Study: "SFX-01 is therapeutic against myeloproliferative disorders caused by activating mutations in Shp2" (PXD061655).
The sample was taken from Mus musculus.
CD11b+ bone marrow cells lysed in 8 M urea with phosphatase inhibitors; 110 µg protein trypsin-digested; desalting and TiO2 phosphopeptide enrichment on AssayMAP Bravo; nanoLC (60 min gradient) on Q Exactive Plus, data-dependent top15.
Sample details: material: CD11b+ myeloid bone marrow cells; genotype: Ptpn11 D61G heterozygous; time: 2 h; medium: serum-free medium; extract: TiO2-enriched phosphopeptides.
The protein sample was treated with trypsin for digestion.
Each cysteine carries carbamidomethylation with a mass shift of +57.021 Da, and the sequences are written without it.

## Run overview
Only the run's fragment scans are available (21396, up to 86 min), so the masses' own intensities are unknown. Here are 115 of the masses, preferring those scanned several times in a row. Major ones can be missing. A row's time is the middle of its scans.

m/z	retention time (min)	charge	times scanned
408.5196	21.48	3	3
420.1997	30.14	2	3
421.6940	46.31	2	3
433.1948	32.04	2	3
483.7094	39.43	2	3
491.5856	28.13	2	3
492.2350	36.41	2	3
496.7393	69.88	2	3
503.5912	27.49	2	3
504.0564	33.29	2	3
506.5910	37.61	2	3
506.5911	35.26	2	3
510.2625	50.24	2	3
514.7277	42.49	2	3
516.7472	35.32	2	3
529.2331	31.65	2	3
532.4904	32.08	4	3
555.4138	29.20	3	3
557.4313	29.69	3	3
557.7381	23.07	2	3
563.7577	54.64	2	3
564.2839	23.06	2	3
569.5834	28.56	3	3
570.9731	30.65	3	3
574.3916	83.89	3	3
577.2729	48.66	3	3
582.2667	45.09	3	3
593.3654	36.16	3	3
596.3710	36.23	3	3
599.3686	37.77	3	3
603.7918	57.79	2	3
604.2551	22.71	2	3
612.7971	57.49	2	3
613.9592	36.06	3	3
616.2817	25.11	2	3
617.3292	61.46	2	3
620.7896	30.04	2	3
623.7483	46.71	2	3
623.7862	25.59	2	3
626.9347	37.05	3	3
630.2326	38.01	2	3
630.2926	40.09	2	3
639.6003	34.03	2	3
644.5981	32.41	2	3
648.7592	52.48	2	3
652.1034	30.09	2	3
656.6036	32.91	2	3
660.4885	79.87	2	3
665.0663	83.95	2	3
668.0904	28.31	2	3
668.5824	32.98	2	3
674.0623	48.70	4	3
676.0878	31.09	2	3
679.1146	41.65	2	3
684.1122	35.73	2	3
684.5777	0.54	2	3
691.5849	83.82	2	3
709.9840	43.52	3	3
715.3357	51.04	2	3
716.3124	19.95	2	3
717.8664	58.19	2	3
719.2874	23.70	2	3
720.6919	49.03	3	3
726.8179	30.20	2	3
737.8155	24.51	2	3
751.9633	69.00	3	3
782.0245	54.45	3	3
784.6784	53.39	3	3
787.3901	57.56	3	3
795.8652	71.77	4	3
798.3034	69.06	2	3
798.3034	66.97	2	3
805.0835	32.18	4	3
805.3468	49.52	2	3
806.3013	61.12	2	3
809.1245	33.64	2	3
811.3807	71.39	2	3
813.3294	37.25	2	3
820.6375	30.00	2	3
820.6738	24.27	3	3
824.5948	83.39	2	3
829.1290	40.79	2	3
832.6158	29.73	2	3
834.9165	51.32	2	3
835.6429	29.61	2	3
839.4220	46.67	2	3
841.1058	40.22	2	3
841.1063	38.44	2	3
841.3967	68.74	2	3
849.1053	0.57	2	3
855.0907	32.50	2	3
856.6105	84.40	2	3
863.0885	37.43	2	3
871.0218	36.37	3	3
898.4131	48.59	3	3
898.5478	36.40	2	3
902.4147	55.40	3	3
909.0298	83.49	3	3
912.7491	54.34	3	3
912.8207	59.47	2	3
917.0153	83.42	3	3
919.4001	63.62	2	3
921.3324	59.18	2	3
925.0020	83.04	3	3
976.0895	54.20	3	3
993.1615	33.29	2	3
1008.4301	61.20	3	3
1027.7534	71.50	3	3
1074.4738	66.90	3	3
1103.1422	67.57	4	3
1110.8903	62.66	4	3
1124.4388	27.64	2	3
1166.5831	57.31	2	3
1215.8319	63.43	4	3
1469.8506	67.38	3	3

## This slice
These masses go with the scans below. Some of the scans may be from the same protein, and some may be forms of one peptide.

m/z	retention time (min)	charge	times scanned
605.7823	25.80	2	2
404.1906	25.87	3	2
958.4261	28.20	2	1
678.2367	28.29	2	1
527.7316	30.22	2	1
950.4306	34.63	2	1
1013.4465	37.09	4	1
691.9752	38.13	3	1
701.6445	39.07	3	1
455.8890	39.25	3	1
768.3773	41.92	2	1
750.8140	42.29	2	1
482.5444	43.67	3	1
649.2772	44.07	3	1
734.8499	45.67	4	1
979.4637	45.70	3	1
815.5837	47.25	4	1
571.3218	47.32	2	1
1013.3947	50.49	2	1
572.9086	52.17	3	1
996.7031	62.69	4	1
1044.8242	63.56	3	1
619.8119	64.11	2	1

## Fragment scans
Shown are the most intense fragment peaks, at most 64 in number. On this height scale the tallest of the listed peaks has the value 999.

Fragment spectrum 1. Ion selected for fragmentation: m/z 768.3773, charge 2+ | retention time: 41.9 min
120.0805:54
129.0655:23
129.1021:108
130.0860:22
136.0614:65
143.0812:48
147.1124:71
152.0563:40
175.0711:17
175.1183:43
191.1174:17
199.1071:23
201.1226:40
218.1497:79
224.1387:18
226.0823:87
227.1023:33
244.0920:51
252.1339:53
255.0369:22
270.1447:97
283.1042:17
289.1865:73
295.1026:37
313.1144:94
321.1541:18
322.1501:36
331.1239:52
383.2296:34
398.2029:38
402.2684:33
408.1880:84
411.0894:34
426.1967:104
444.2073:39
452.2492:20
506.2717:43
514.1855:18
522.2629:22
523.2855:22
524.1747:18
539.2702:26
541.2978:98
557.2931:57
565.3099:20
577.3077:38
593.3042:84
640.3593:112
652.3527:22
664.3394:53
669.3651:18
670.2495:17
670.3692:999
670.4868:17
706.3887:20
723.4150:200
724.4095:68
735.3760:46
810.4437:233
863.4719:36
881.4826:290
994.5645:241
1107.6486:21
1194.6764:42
Peak annotations:
- 147.1124: y1 +K
- 218.1497: y2 +A
- 289.1865: y3 +A
- 402.2684: y4 +I
- 723.4150: y7 +PSH
- 810.4437: y8 +S
- 881.4826: y9 +A
- 994.5645: y10 +L
- 1107.6486: y11 +L
- 1194.6764: y12 +S
- 255.0369: b2 +S[Phospho]S
- 129.1021: y1-H2O
- 130.0860: y1-NH3
- 201.1226: y2-NH3
- 706.3887: y7-NH3
- 863.4719: y9-H2O
- 244.0920: b3-H3PO4
- 331.1239: b4-H3PO4
- 411.0894: b4-H2O
- 444.2073: b5-H3PO4
- 524.1747: b5-H2O
- 557.2931: b6-H3PO4
- 322.1501: internal PSH
- 506.2717: internal PSHIA
- 577.3077: internal PSHIAA
Putative IDs:
1) S[Phospho]SSSLLASPSHIAAK	35%
2) SSS[Phospho]SLLASPSHIAAK	35%
3) SS[Phospho]SSLLASPSHIAAK	20%

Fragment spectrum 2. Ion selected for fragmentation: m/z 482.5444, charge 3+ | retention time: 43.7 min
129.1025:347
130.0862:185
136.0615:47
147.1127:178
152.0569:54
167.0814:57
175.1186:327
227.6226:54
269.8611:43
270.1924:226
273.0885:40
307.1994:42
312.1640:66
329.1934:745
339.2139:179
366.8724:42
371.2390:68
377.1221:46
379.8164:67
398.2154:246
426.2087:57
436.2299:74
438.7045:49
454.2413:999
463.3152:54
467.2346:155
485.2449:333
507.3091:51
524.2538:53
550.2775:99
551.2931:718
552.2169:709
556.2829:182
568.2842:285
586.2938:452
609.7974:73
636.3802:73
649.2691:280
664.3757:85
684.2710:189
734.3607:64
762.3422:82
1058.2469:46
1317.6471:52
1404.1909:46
Peak annotations:
- 175.1186: y1 +R
- 329.1934: y3 +PG
- 684.2710: y6 +TSS[Phospho]
- 270.1924: b2 +RI
- 552.2169: b4 +S[Phospho]D
- 649.2691: b5 +P
- 312.1640: y3-NH3
- 398.2154: y4-H3PO4
- 485.2449: y5-H3PO4
- 586.2938: y6-H3PO4
- 438.7045: y8-H2O 2+
- 339.2139: b3-H3PO4
- 454.2413: b4-H3PO4
- 227.6226: b4-H3PO4 2+
- 551.2931: b5-H3PO4
- 664.3757: b6-H3PO4
Putative IDs:
1) RIS[Phospho]DPLTSS[Phospho]PGR	95%

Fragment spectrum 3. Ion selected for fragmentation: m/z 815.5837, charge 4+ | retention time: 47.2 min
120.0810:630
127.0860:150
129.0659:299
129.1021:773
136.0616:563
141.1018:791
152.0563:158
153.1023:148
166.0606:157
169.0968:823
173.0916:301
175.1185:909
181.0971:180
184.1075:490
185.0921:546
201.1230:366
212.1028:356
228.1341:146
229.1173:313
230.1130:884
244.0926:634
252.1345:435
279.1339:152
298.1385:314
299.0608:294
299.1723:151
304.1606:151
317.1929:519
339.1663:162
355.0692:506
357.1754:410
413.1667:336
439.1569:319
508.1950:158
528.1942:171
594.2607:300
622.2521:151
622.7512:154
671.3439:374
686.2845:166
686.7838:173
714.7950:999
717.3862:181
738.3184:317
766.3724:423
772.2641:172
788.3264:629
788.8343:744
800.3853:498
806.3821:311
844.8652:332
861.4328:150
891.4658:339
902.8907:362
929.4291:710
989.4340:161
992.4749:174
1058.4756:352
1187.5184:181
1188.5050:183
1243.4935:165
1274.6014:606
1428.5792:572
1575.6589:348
Peak annotations: -
Putative IDs: no peptide assigned

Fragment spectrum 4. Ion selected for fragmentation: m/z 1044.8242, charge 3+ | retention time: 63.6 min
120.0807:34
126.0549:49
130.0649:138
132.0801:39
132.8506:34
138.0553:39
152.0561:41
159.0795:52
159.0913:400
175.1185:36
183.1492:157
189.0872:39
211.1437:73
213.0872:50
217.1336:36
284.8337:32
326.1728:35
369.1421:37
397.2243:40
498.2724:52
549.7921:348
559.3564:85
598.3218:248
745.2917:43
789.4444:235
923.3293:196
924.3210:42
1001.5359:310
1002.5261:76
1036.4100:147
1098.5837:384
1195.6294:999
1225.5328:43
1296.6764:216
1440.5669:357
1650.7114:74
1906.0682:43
Peak annotations:
- 175.1185: y1 +R
- 559.3564: y5
- 789.4444: y7 +TE
- 1098.5837: y10 +PPD
- 549.7921: y10 2+
- 1195.6294: y11 +P
- 598.3218: y11 2+
- 1296.6764: y12 +T
- 923.3293: b7
- 1036.4100: b8 +L
- 1440.5669: b12
- 1650.7114: b14 +PL
- 183.1492: internal PL-CO
- 189.0872: internal ST
- 211.1437: internal PL
- 213.0872: internal DP
- 326.1728: internal DPL
- 397.2243: internal PLW
- 498.2724: internal PLWT
- 120.0807: Imm-F
- 159.0913: Imm-W
Putative IDs:
1) DRDFCNDLSTTDPLWTPPPDTELGTLR	90%

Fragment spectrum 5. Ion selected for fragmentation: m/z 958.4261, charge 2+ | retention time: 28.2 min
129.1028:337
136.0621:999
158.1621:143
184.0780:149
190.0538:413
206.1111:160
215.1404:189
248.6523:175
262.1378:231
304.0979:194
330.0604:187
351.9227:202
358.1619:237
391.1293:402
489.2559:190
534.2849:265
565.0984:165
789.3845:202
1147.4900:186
Peak annotations:
- 789.3845: y7
- 190.0538: b1 +[Acetyl]-M[Oxidation]
- 304.0979: b2 +N
- 391.1293: b3 +S
- 129.1028: y1-H2O
Putative IDs:
1) [Acetyl]-M[Oxidation]NSSTSAGVYANGNDNKK	60%

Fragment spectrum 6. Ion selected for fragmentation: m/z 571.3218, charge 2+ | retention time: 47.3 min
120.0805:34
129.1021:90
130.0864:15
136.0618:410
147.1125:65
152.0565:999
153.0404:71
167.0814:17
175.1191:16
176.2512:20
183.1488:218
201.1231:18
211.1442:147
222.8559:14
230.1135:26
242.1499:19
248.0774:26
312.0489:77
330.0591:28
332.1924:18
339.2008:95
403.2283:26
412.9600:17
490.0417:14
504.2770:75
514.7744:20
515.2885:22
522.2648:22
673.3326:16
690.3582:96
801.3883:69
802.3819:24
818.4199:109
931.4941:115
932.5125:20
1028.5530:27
Peak annotations:
- 147.1125: y1 +K
- 332.1924: y3 +GQ
- 403.2283: y4 +A
- 504.2770: y5 +T
- 690.3582: y6 +W
- 818.4199: y7 +Q
- 931.4941: y8 +L
- 1028.5530: y9 +P
- 514.7744: y9 2+
- 211.1442: b2 +LP
- 129.1021: y1-H2O
- 130.0864: y1-NH3
- 673.3326: y6-NH3
- 801.3883: y7-NH3
- 183.1488: a2
- 230.1135: internal TAG
- 339.2008: internal PLQ
Putative IDs:
1) LPLQWTAGQK	99%

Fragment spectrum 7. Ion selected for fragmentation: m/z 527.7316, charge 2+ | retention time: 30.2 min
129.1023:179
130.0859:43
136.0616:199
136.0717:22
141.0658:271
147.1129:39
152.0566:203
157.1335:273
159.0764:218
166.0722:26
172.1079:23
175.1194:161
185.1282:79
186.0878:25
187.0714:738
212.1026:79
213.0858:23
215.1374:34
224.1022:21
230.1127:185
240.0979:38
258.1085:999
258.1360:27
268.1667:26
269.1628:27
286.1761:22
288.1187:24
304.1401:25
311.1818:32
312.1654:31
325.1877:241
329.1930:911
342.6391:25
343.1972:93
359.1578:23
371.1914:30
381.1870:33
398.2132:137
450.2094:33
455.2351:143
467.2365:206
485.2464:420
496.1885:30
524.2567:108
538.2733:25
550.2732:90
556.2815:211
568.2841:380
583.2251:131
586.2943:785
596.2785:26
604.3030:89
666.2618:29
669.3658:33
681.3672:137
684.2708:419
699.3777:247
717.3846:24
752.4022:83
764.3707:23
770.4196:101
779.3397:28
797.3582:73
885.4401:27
Peak annotations:
- 175.1194: y1 +R
- 329.1930: y3 +PG
- 496.1885: y4 +S[Phospho]
- 583.2251: y5 +S
- 684.2708: y6 +T
- 342.6391: y6 2+
- 797.3582: y7 +L
- 187.0714: b2 +AD
- 258.1085: b3 +A
- 371.1914: b4 +L
- 311.1818: y3-H2O
- 312.1654: y3-NH3
- 398.2132: y4-H3PO4
- 485.2464: y5-H3PO4
- 586.2943: y6-H3PO4
- 666.2618: y6-H2O
- 699.3777: y7-H3PO4
- 779.3397: y7-H2O
- 770.4196: y8-H3PO4
- 885.4401: y9-H3PO4
- 240.0979: b3-H2O
- 159.0764: a2
- 230.1127: a3
- 343.1972: a4
- 157.1335: internal AL-CO
- 185.1282: internal AL
- 215.1374: internal LT
- 268.1667: internal ALT-H2O
- 286.1761: internal ALT
Putative IDs:
1) ADALTSS[Phospho]PGR	99%

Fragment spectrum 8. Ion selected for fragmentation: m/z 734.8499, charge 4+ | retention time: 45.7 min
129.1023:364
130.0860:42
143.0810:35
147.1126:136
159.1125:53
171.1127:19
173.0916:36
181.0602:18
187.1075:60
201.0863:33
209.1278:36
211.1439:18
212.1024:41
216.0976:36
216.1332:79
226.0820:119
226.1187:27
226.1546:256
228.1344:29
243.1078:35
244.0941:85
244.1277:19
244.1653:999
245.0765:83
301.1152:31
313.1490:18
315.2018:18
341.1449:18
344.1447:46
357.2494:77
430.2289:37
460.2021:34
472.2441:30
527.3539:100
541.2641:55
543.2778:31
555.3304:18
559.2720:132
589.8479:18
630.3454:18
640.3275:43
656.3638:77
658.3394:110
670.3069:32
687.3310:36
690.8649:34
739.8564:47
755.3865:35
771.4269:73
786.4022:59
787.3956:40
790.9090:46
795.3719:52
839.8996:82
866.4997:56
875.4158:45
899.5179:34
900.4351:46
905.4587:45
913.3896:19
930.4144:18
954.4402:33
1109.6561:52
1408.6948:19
Peak annotations:
- 147.1126: y1 +K
- 244.1653: y2 +P
- 357.2494: y3 +L
- 527.3539: y5 +GL
- 771.4269: y7 +ED
- 899.5179: y8 +K
- 1109.6561: y10 +PL
- 555.3304: y10 2+
- 739.8564: y13 2+ +SDS[Phospho]
- 839.8996: y15 2+ +AE
- 875.4158: y16 2+ +A
- 187.1075: b2 +VS
- 315.2018: b3 +K
- 430.2289: b4 +D
- 559.2720: b5 +E
- 658.3394: b6 +V
- 786.4022: b7 +Q
- 900.4351: b8 +N
- 129.1023: y1-H2O
- 130.0860: y1-NH3
- 226.1546: y2-H2O
- 690.8649: y13-H3PO4 2+
- 755.3865: y14-H3PO4 2+
- 795.3719: y14-H2O 2+
- 790.9090: y15-H3PO4 2+
- 905.4587: y18-H3PO4 2+
- 541.2641: b5-H2O
- 640.3275: b6-H2O
- 159.1125: a2
- 630.3454: a6
- 143.0810: internal AA
- 171.1127: internal GL
- 173.0916: internal TA
- 201.0863: internal AE
- 211.1439: internal PL
- 216.0976: internal NE-CO
- 216.1332: internal SK
- 226.0820: internal NE-H2O
- 228.1344: internal VQ
- 243.1078: internal QN
- 244.0941: internal NE
- 244.1277: internal KD
- 245.0765: internal DE
- 301.1152: internal NEG
- 344.1447: internal DEV
- 460.2021: internal SKDE
Putative IDs:
1) VSKDEVQNEGTAAESDS[Phospho]PLKEDGLLPK	80%
2) VSKDEVQNEGTAAES[Phospho]DSPLKEDGLLPK	20%

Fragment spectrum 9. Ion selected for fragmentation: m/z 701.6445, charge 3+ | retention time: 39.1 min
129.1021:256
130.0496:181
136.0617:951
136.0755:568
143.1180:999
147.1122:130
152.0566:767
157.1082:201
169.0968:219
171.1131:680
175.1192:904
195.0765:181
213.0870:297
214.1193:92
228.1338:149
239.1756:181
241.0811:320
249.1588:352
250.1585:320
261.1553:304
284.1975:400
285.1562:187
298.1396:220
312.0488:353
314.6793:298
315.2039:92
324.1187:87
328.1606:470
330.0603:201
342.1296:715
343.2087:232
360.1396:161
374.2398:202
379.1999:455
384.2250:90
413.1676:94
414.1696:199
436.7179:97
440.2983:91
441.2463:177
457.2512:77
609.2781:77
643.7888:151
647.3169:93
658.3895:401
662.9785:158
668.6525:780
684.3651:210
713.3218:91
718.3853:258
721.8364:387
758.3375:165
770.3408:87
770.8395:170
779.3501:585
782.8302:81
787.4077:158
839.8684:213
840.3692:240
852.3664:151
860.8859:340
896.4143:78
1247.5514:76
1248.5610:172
Peak annotations:
- 175.1192: y1 +R
- 343.2087: y3 +PA
- 250.1585: y4 2+ +R
- 314.6793: y5 2+ +E
- 379.1999: y6 2+ +E
- 436.7179: y7 2+ +D
- 609.2781: y10 2+ +SEE
- 440.2983: b4
- 718.3853: b6 +YD
- 157.1082: y1-H2O
- 643.7888: y11-H3PO4 2+
- 782.8302: y13-H3PO4 2+
- 787.4077: b7-H3PO4
- 1247.5514: b11-H3PO4
- 668.6525: prec-H3PO4 3+
- 284.1975: internal GLL
- 136.0755: Imm-Y
- 1248.5610: b11-H3PO4 13C
Putative IDs:
1) RGLLYDS[Phospho]SEEDEERPAR at M+1	80%
2) RGLLYDSS[Phospho]EEDEERPAR at M+1	15%

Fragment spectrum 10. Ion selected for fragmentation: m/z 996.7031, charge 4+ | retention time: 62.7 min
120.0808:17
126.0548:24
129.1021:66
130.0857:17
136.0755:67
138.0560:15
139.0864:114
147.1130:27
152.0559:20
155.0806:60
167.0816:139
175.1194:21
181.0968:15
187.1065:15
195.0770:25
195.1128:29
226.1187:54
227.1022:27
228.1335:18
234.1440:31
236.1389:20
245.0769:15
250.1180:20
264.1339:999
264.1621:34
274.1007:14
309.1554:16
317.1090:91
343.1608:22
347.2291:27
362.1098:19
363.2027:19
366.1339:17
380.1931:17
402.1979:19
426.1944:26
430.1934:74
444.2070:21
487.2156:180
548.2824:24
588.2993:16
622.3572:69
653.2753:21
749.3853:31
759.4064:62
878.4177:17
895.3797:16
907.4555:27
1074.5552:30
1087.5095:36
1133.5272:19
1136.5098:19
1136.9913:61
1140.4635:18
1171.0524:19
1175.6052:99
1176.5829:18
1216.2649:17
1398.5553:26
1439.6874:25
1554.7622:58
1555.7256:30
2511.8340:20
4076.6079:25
Peak annotations:
- 147.1130: y1 +K
- 234.1440: y2 +S
- 347.2291: y3 +I
- 622.3572: y5 +FQ
- 759.4064: y6 +H
- 1074.5552: y9 +SDL
- 1175.6052: y10 +T
- 588.2993: y10 2+
- 1554.7622: y13 +DTY
- 362.1098: b3 +S[Phospho]PP
- 129.1021: y1-H2O
- 130.0857: y1-NH3
- 167.0816: b2-H3PO4
- 264.1339: b3-H3PO4
- 895.3797: b16-H3PO4 2+
- 195.1128: internal PP
- 227.1022: internal PE
- 228.1335: internal NL
- 245.0769: internal DE
- 343.1608: internal NLD
- 444.2070: internal EAKD
- 653.2753: internal PPEEEA
- 120.0808: Imm-F
- 136.0755: Imm-Y
Putative IDs:
1) S[Phospho]PPPPEEEAKDEEEDQTLVNLDTYTSDLHFQISK at M+2	90%

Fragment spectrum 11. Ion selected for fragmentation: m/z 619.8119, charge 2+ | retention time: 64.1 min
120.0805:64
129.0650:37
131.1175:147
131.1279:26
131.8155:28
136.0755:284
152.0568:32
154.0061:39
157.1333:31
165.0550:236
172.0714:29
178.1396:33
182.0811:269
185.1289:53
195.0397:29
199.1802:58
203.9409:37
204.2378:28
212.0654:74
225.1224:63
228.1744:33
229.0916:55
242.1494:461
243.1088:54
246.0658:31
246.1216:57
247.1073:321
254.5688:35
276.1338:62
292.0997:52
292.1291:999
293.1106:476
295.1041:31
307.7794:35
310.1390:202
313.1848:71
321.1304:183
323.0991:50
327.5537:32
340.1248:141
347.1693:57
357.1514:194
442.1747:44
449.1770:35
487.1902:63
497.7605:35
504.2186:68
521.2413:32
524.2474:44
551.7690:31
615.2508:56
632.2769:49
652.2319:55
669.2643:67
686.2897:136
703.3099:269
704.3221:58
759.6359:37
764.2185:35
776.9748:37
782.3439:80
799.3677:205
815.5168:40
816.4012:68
Peak annotations:
- 182.0811: y1 +Y
- 310.1390: y2 +Q
- 229.0916: b2 +NN
- 357.1514: b3 +Q
- 504.2186: b4 +F
- 632.2769: b5 +Q
- 703.3099: b6 +A
- 816.4012: b7 +L
- 292.1291: y2-H2O
- 293.1106: y2-NH3
- 212.0654: b2-NH3
- 340.1248: b3-NH3
- 487.1902: b4-NH3
- 615.2508: b5-NH3
- 686.2897: b6-NH3
- 799.3677: b7-NH3
- 313.1848: internal QAL
- 347.1693: internal FQA
- 120.0805: Imm-F
- 136.0755: Imm-Y
Putative IDs:
1) NNQFQALLQY	99%

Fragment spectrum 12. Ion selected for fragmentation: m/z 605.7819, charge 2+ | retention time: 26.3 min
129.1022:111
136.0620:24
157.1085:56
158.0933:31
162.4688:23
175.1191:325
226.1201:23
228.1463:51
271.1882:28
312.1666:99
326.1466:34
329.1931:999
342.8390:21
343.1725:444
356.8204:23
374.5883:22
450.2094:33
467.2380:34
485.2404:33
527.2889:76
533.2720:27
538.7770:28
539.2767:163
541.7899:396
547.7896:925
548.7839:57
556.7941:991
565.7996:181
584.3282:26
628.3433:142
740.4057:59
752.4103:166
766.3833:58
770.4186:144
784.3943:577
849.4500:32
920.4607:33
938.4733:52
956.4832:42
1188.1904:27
Compared with scan 7, this peptide measures about 156.10 Da heavier. The peaks in common include that scan's y1 and y3. Shifted by that mass: scan 7's b2 to 343.1725 (b3 here), b4 to 527.2889 (b5 here).
Peak annotations:
- 175.1191: y1 +R
- 329.1931: y3 +PG
- 228.1463: b2 +RA
- 343.1725: b3 +D
- 527.2889: b5 +AL
- 628.3433: b6 +T
- 157.1085: y1-H2O
- 158.0933: y1-NH3
- 312.1666: y3-NH3
- 770.4186: y8-H3PO4
- 956.4832: y10-H3PO4
- 326.1466: b3-NH3
- 784.3943: b8-H3PO4
- 938.4733: b10-H3PO4
- 556.7941: prec-H3PO4 2+
Putative IDs:
1) RADALTSS[Phospho]PGR	95%

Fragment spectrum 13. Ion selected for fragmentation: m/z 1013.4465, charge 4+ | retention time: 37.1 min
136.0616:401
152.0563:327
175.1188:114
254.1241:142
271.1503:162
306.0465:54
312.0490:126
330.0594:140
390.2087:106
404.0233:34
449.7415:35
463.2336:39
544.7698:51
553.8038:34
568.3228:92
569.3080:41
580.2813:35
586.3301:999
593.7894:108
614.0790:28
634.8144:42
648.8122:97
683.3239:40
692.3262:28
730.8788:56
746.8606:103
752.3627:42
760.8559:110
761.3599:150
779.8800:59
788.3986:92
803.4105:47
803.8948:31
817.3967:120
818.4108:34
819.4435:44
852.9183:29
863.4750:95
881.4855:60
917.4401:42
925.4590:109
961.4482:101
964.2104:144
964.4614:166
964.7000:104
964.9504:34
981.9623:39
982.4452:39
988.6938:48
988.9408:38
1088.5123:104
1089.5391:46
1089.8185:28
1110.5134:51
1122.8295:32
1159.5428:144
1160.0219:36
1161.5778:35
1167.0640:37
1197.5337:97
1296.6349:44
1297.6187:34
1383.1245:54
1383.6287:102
Peak annotations:
- 175.1188: y1 +R
- 390.2087: y3 +SQ
- 586.3301: y5 +PV
- 961.4482: y8 +PPT[Phospho]
- 271.1503: b2 +NR
- 788.3986: b7
- 925.4590: b8 +H
- 463.2336: b8 2+
- 1088.5123: b9 +Y
- 544.7698: b9 2+
- 1159.5428: b10 +A
- 580.2813: b10 2+
- 1296.6349: b11 +H
- 648.8122: b11 2+
- 1383.6287: b12 +S
- 692.3262: b12 2+
- 760.8559: b13 2+ +H
- 817.3967: b14 2+ +L
- 852.9183: b15 2+ +A
- 917.4401: b16 2+ +E
- 981.9623: b17 2+ +E
- 1383.1245: b24 2+
- 568.3228: y5-H2O
- 569.3080: y5-NH3
- 863.4750: y8-H3PO4
- 593.7894: y10-H3PO4 2+
- 779.8800: y13-H3PO4 2+
- 254.1241: b2-NH3
- 683.3239: b12-H2O 2+
- 761.3599: b13 2+ 13C
Putative IDs:
1) NRPGLSYHYAHSHLAEEEGEDKEDS[Phospho]RPPT[Phospho]PVSQR at M+2	98%

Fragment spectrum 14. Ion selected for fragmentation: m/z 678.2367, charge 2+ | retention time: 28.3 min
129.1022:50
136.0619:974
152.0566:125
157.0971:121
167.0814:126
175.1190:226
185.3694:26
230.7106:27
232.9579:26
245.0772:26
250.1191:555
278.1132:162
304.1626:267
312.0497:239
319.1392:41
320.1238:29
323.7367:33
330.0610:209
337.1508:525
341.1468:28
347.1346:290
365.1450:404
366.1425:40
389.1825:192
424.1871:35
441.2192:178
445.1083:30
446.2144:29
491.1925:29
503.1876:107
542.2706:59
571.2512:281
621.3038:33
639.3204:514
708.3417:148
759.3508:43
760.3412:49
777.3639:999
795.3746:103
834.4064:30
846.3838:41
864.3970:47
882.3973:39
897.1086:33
Peak annotations:
- 175.1190: y1 +R
- 304.1626: y2 +E
- 441.2192: y3 +H
- 542.2706: y4 +T
- 639.3204: y5 +P
- 424.1871: y3-NH3
- 621.3038: y5-H2O
- 708.3417: y6-H3PO4
- 795.3746: y7-H3PO4
- 882.3973: y8-H3PO4
- 278.1132: b3-H3PO4
- 365.1450: b4-H3PO4
- 445.1083: b4-H2O
Putative IDs:
1) [Gln->pyro-Glu]-QS[Phospho]PSSS[Phospho]PTHER	90%

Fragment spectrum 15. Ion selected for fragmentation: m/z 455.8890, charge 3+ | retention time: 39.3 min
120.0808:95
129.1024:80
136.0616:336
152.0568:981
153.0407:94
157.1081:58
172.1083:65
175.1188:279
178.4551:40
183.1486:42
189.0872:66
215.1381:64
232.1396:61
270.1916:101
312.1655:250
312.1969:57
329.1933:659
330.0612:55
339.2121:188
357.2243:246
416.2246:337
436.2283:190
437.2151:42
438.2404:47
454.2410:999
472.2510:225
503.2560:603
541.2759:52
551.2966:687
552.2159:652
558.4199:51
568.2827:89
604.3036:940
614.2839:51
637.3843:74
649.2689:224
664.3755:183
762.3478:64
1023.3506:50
Against scan 2, this peptide measures about 79.97 Da lighter. Recurring here: scan 2's b2, b4, b5, y1 and y3. Moved by the same mass: scan 2's y6 to 604.3036.
Peak annotations:
- 175.1188: y1 +R
- 232.1396: y2 +G
- 329.1933: y3 +P
- 416.2246: y4 +S
- 503.2560: y5 +S
- 604.3036: y6 +T
- 270.1916: b2 +RI
- 552.2159: b4 +S[Phospho]D
- 649.2689: b5 +P
- 762.3478: b6 +L
- 157.1081: y1-H2O
- 312.1655: y3-NH3
- 339.2121: b3-H3PO4
- 454.2410: b4-H3PO4
- 551.2966: b5-H3PO4
- 664.3755: b6-H3PO4
- 189.0872: internal TS
- 215.1381: internal LT
Putative IDs:
1) RIS[Phospho]DPLTSSPGR	99%

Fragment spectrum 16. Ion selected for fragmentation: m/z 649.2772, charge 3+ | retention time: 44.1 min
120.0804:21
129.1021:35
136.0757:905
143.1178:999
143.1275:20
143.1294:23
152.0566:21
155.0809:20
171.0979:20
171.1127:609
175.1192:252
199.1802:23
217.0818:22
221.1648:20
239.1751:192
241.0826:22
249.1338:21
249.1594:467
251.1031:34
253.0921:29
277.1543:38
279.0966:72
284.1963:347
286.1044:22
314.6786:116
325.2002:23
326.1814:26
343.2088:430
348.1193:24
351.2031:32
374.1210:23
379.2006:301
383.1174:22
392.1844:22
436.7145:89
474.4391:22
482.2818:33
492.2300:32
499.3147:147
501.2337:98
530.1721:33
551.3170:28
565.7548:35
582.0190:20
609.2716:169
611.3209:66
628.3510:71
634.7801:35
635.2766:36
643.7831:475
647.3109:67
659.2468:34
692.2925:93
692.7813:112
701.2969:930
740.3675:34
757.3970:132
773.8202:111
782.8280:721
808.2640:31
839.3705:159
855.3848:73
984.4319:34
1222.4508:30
Peak annotations:
- 175.1192: y1 +R
- 343.2088: y3 +PA
- 499.3147: y4 +R
- 628.3510: y5 +E
- 314.6786: y5 2+
- 757.3970: y6 +E
- 379.2006: y6 2+
- 436.7145: y7 2+ +D
- 501.2337: y8 2+ +E
- 565.7548: y9 2+ +E
- 609.2716: y10 2+ +S
- 692.7813: y11 2+ +S[Phospho]
- 171.1127: b2 +GL
- 284.1963: b3 +L
- 325.2002: y3-H2O
- 326.1814: y3-NH3
- 482.2818: y4-NH3
- 611.3209: y5-NH3
- 740.3675: y6-NH3
- 855.3848: y7-NH3
- 984.4319: y8-NH3
- 492.2300: y8-H2O 2+
- 643.7831: y11-H3PO4 2+
- 701.2969: y12-H3PO4 2+
- 782.8280: y13-H3PO4 2+
- 839.3705: y14-H3PO4 2+
- 143.1178: a2
- 217.0818: internal SE
- 249.1594: internal LY-CO
- 251.1031: internal YD-CO
- 277.1543: internal LY
- 279.0966: internal YD
- 374.1210: internal EED
- 392.1844: internal LYD
- 136.0757: Imm-Y
Putative IDs:
1) GLLYDS[Phospho]SEEDEERPAR	98%

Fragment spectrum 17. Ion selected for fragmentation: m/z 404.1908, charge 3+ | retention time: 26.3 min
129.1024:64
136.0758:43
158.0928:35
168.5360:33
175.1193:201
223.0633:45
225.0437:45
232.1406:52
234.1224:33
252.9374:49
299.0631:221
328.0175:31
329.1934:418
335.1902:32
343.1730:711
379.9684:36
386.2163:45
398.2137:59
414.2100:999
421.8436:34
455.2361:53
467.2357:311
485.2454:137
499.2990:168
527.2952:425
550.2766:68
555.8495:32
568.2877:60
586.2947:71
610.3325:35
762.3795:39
Same neutral mass as scan 12, at another charge and at about the same time. Recurring here: scan 12's b3, b5, y1 and y3.
Peak annotations:
- 175.1193: y1 +R
- 232.1406: y2 +G
- 329.1934: y3 +P
- 343.1730: b3 +RAD
- 414.2100: b4 +A
- 527.2952: b5 +L
- 158.0928: y1-NH3
- 398.2137: y4-H3PO4
- 485.2454: y5-H3PO4
- 586.2947: y6-H3PO4
- 610.3325: b6-H2O
- 386.2163: a4
- 499.2990: a5
Putative IDs:
1) RADALTSS[Phospho]PGR	85%
2) RADALTS[Phospho]SPGR	15%

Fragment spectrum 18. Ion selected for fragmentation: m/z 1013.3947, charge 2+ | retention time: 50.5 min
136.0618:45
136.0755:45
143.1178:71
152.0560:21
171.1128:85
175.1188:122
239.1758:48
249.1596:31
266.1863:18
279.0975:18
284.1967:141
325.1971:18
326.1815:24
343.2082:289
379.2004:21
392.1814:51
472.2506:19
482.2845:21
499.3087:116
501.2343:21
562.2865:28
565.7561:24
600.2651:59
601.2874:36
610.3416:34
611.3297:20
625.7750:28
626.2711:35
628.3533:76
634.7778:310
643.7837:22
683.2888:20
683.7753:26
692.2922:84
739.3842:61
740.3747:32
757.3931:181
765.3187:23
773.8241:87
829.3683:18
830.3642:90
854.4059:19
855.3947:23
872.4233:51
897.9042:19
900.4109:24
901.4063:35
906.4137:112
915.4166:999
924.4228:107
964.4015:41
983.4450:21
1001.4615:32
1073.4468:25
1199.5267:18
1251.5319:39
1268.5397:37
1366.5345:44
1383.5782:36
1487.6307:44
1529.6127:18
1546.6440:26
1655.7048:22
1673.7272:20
Compared with scan 16, the neutral mass is about 79.97 Da heavier. Shared peaks include that scan's b3, y1, y3, y4, y5, y6, y8 2+ and y9 2+.
Peak annotations:
- 175.1188: y1 +R
- 343.2082: y3 +PA
- 499.3087: y4 +R
- 628.3533: y5 +E
- 757.3931: y6 +E
- 872.4233: y7 +D
- 1001.4615: y8 +E
- 501.2343: y8 2+
- 565.7561: y9 2+ +E
- 171.1128: b2 +GL
- 284.1967: b3 +L
- 562.2865: b5 +YD
- 325.1971: y3-H2O
- 326.1815: y3-NH3
- 482.2845: y4-NH3
- 610.3416: y5-H2O
- 611.3297: y5-NH3
- 739.3842: y6-H2O
- 740.3747: y6-NH3
- 854.4059: y7-H2O
- 855.3947: y7-NH3
- 983.4450: y8-H2O
- 1199.5267: y10-H3PO4
- 600.2651: y10-H3PO4 2+
- 1366.5345: y11-H3PO4
- 266.1863: b3-H2O
- 143.1178: a2
- 964.4015: prec-H3PO4 2+
- 279.0975: internal YD
- 392.1814: internal LYD
- 136.0755: Imm-Y
Putative IDs:
1) GLLYDS[Phospho]S[Phospho]EEDEERPAR	98%

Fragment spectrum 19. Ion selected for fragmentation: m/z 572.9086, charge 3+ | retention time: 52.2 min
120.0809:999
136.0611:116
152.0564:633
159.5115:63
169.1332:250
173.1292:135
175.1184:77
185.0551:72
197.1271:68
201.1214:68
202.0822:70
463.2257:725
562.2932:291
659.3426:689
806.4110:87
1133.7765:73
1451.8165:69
Peak annotations:
- 175.1184: y1 +R
- 463.2257: y4 +SNS
- 562.2932: y5 +V
- 659.3426: y6 +P
- 806.4110: y7 +F
- 169.1332: internal PV-CO
- 197.1271: internal PV
- 202.0822: internal SN
- 120.0809: Imm-F
Putative IDs:
1) VDDDS[Phospho]LGEFPVSNSR	90%

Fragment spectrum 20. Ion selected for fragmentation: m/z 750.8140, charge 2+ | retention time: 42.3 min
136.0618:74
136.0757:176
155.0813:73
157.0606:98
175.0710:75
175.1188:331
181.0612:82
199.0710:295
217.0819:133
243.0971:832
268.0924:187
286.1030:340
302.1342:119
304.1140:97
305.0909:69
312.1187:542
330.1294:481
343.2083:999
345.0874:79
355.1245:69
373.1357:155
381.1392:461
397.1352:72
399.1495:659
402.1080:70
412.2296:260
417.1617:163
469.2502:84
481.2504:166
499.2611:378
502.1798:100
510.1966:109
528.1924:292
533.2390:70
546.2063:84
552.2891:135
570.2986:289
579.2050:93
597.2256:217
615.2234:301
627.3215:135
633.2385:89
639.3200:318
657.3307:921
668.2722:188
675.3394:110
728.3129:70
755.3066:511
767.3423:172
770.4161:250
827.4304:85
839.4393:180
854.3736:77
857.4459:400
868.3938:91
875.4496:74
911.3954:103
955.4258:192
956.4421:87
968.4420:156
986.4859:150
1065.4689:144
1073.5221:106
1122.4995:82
Peak annotations:
- 175.1188: y1 +R
- 343.2083: y3 +PA
- 668.2722: y6 +ASS[Phospho]
- 755.3066: y7 +S
- 868.3938: y8 +L
- 955.4258: y9 +S
- 243.0971: b2 +[Acetyl]-AE
- 330.1294: b3 +S
- 417.1617: b4 +S
- 546.2063: b5 +E
- 633.2385: b6 +S
- 412.2296: y4-H3PO4
- 499.2611: y5-H3PO4
- 570.2986: y6-H3PO4
- 657.3307: y7-H3PO4
- 770.4161: y8-H3PO4
- 857.4459: y9-H3PO4
- 986.4859: y10-H3PO4
- 1073.5221: y11-H3PO4
- 312.1187: b3-H2O
- 399.1495: b4-H2O
- 528.1924: b5-H2O
- 615.2234: b6-H2O
- 728.3129: b7-H2O
- 302.1342: a3
- 157.0606: internal SS-H2O
- 175.0710: internal SS
- 199.0710: internal ES-H2O
- 217.0819: internal ES
- 286.1030: internal ESS-H2O
- 304.1140: internal ESS
Putative IDs:
1) [Acetyl]-AESSESLSASS[Phospho]PAR	98%

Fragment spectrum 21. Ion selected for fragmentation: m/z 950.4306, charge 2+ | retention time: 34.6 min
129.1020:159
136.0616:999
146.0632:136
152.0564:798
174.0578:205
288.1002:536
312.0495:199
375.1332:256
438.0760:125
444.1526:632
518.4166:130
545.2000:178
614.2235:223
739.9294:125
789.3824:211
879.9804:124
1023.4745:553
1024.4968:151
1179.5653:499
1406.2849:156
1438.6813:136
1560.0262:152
Peak annotations:
- 789.3824: y7
- 1023.4745: y9 +YA
- 1179.5653: y11 +GV
- 1438.6813: y14 +TSA
- 174.0578: b1 +[Acetyl]-M
- 288.1002: b2 +N
- 375.1332: b3 +S
- 129.1020: y1-H2O
- 444.1526: b4-H2O
- 545.2000: b5-H2O
- 146.0632: a1
Putative IDs:
1) [Acetyl]-MNSSTSAGVYANGNDNKK	90%

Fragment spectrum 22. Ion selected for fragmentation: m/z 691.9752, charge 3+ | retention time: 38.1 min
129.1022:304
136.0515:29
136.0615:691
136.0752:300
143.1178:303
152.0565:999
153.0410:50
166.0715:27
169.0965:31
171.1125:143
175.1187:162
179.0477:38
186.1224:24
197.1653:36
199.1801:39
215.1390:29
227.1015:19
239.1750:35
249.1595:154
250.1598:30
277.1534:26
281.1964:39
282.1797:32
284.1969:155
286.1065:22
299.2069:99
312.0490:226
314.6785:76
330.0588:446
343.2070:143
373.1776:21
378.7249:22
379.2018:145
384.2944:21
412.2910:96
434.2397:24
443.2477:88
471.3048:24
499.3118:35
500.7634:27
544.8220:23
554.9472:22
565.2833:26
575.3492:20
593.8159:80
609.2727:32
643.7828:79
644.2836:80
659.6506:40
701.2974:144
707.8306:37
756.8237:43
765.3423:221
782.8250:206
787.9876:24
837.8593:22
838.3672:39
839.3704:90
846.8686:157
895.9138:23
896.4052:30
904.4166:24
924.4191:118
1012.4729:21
Compared with scan 16, the neutral mass is about 128.09 Da heavier. The peaks in common include that scan's b2 and b3. Shifted by that mass, divided by the ion's charge: scan 16's y3 to 471.3048 (y4 here), y5 2+ to 378.7249 (y6 2+ here), y6 2+ to 443.2477 (y7 2+ here), y7 2+ to 500.7634 (y8 2+ here), y8 2+ to 565.2833 (y9 2+ here).
Peak annotations:
- 471.3048: y4
- 378.7249: y6 2+ +ER
- 443.2477: y7 2+ +E
- 500.7634: y8 2+ +D
- 565.2833: y9 2+ +E
- 756.8237: y12 2+ +S[Phospho]SE
- 171.1125: b2 +GL
- 284.1969: b3 +L
- 129.1022: y1-H2O
- 434.2397: y7-H2O 2+
- 707.8306: y12-H3PO4 2+
- 765.3423: y13-H3PO4 2+
- 846.8686: y14-H3PO4 2+
- 143.1178: a2
- 136.0752: Imm-Y
Putative IDs:
1) GLLYDS[Phospho]SEEDEERPARK	70%
2) GLLYDSS[Phospho]EEDEERPARK	30%

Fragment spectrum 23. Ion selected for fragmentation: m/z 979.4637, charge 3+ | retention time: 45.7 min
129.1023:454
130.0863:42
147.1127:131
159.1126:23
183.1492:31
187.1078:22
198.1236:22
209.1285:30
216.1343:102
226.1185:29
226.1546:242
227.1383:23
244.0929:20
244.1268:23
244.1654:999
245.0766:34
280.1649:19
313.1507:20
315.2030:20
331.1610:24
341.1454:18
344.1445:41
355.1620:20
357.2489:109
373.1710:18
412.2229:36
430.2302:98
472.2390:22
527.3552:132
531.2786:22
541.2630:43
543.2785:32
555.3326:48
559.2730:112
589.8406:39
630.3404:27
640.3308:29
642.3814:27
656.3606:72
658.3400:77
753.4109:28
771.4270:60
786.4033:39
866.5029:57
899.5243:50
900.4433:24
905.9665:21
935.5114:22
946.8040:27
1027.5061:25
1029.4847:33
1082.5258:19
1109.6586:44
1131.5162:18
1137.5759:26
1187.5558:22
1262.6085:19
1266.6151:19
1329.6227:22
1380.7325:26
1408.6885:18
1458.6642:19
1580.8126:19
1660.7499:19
Peak annotations:
- 147.1127: y1 +K
- 244.1654: y2 +P
- 357.2489: y3 +L
- 527.3552: y5 +GL
- 642.3814: y6 +D
- 771.4270: y7 +E
- 899.5243: y8 +K
- 1109.6586: y10 +PL
- 555.3326: y10 2+
- 187.1078: b2 +VS
- 315.2030: b3 +K
- 430.2302: b4 +D
- 559.2730: b5 +E
- 658.3400: b6 +V
- 786.4033: b7 +Q
- 900.4433: b8 +N
- 1029.4847: b9 +E
- 1187.5558: b11 +GT
- 1329.6227: b13 +AA
- 1458.6642: b14 +E
- 129.1023: y1-H2O
- 130.0863: y1-NH3
- 226.1546: y2-H2O
- 227.1383: y2-NH3
- 753.4109: y7-H2O
- 589.8406: y11-H3PO4 2+
- 1380.7325: y13-H3PO4
- 1580.8126: y15-H3PO4
- 1131.5162: y21-NH3 2+
- 1262.6085: y24-H3PO4 2+
- 412.2229: b4-H2O
- 541.2630: b5-H2O
- 640.3308: b6-H2O
- 159.1126: a2
- 531.2786: a5
- 946.8040: prec-H3PO4 3+
- 198.1236: internal SK-H2O
- 216.1343: internal SK
- 244.0929: internal NE
- 245.0766: internal DE
- 313.1507: internal SKD-H2O
- 331.1610: internal SKD
- 344.1445: internal DEV
- 355.1620: internal KDE-H2O
- 373.1710: internal KDE
- 472.2390: internal KDEV
Putative IDs:
1) VSKDEVQNEGTAAESDS[Phospho]PLKEDGLLPK	95%

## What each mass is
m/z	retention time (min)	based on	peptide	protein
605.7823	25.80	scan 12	RADALTSS[Phospho]PGR	Mcm2
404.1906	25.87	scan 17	RADALTSS[Phospho]PGR (site uncertain)	Mcm2
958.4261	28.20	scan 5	[Acetyl]-M[Oxidation]NSSTSAGVYANGNDNKK (uncertain)	Ptbp3, if the peptide is right
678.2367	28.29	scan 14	[Gln->pyro-Glu]-QS[Phospho]PSSS[Phospho]PTHER	Pcyt1a
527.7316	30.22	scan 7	ADALTSS[Phospho]PGR	Mcm2
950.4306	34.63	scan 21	[Acetyl]-MNSSTSAGVYANGNDNKK	Ptbp3
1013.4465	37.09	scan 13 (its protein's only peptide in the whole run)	NRPGLSYHYAHSHLAEEEGEDKEDS[Phospho]RPPT[Phospho]PVSQR at M+2	Dpf2 (rests on one peptide)
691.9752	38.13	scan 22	GLLYDS[Phospho]SEEDEERPARK (site uncertain)	Mcm2
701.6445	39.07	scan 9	RGLLYDS[Phospho]SEEDEERPAR at M+1 (site uncertain)	Mcm2
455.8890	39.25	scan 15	RIS[Phospho]DPLTSSPGR	Mcm2
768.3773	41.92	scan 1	S[Phospho]SSSLLASPSHIAAK (site uncertain)	Esyt2
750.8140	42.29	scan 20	[Acetyl]-AESSESLSASS[Phospho]PAR	Mcm2
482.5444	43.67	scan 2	RIS[Phospho]DPLTSS[Phospho]PGR	Mcm2
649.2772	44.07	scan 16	GLLYDS[Phospho]SEEDEERPAR	Mcm2
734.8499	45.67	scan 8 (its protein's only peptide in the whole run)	VSKDEVQNEGTAAESDS[Phospho]PLKEDGLLPK (site uncertain)	Ccar2 (rests on one peptide)
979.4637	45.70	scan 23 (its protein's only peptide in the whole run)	VSKDEVQNEGTAAESDS[Phospho]PLKEDGLLPK	Ccar2 (rests on one peptide)
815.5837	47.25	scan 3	unknown	-
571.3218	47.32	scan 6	LPLQWTAGQK	Cd177
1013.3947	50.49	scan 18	GLLYDS[Phospho]S[Phospho]EEDEERPAR	Mcm2
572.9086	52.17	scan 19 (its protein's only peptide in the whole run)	VDDDS[Phospho]LGEFPVSNSR	Dpf2 (rests on one peptide)
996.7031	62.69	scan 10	S[Phospho]PPPPEEEAKDEEEDQTLVNLDTYTSDLHFQISK at M+2	Hnrnpul2
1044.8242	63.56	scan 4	DRDFCNDLSTTDPLWTPPPDTELGTLR	Cd177
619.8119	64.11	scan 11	NNQFQALLQY	Ptbp3 (or a close relative)

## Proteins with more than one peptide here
- Scans 2, 7, 9, 12, 15, 16, 17, 18, 20 and 22: 7 peptides of DNA replication licensing factor MCM2 (Mcm2, P97310). These scans cover residues 2-15, 19-30, 34-44 and 133-150 of its 904 residues.
- Scans 4 and 6: 2 peptides of CD177 antigen (Cd177, Q8R2S8). These scans cover residues 295-321 and 416-425 of its 817 residues.
- Scans 11 and 21: 2 peptides of Polypyrimidine tract-binding protein 3 (Ptbp3, Q8BHD7). These scans cover residues 1-18 and 188-197 of its 523 residues. 1 of the peptides could also come from a close relative. Scan 5 may belong here too.
- Scans 13 and 19: 2 peptides of Zinc finger protein ubi-d4 (Dpf2, Q61103). These scans cover residues 138-152 and 220-253 of its 391 residues.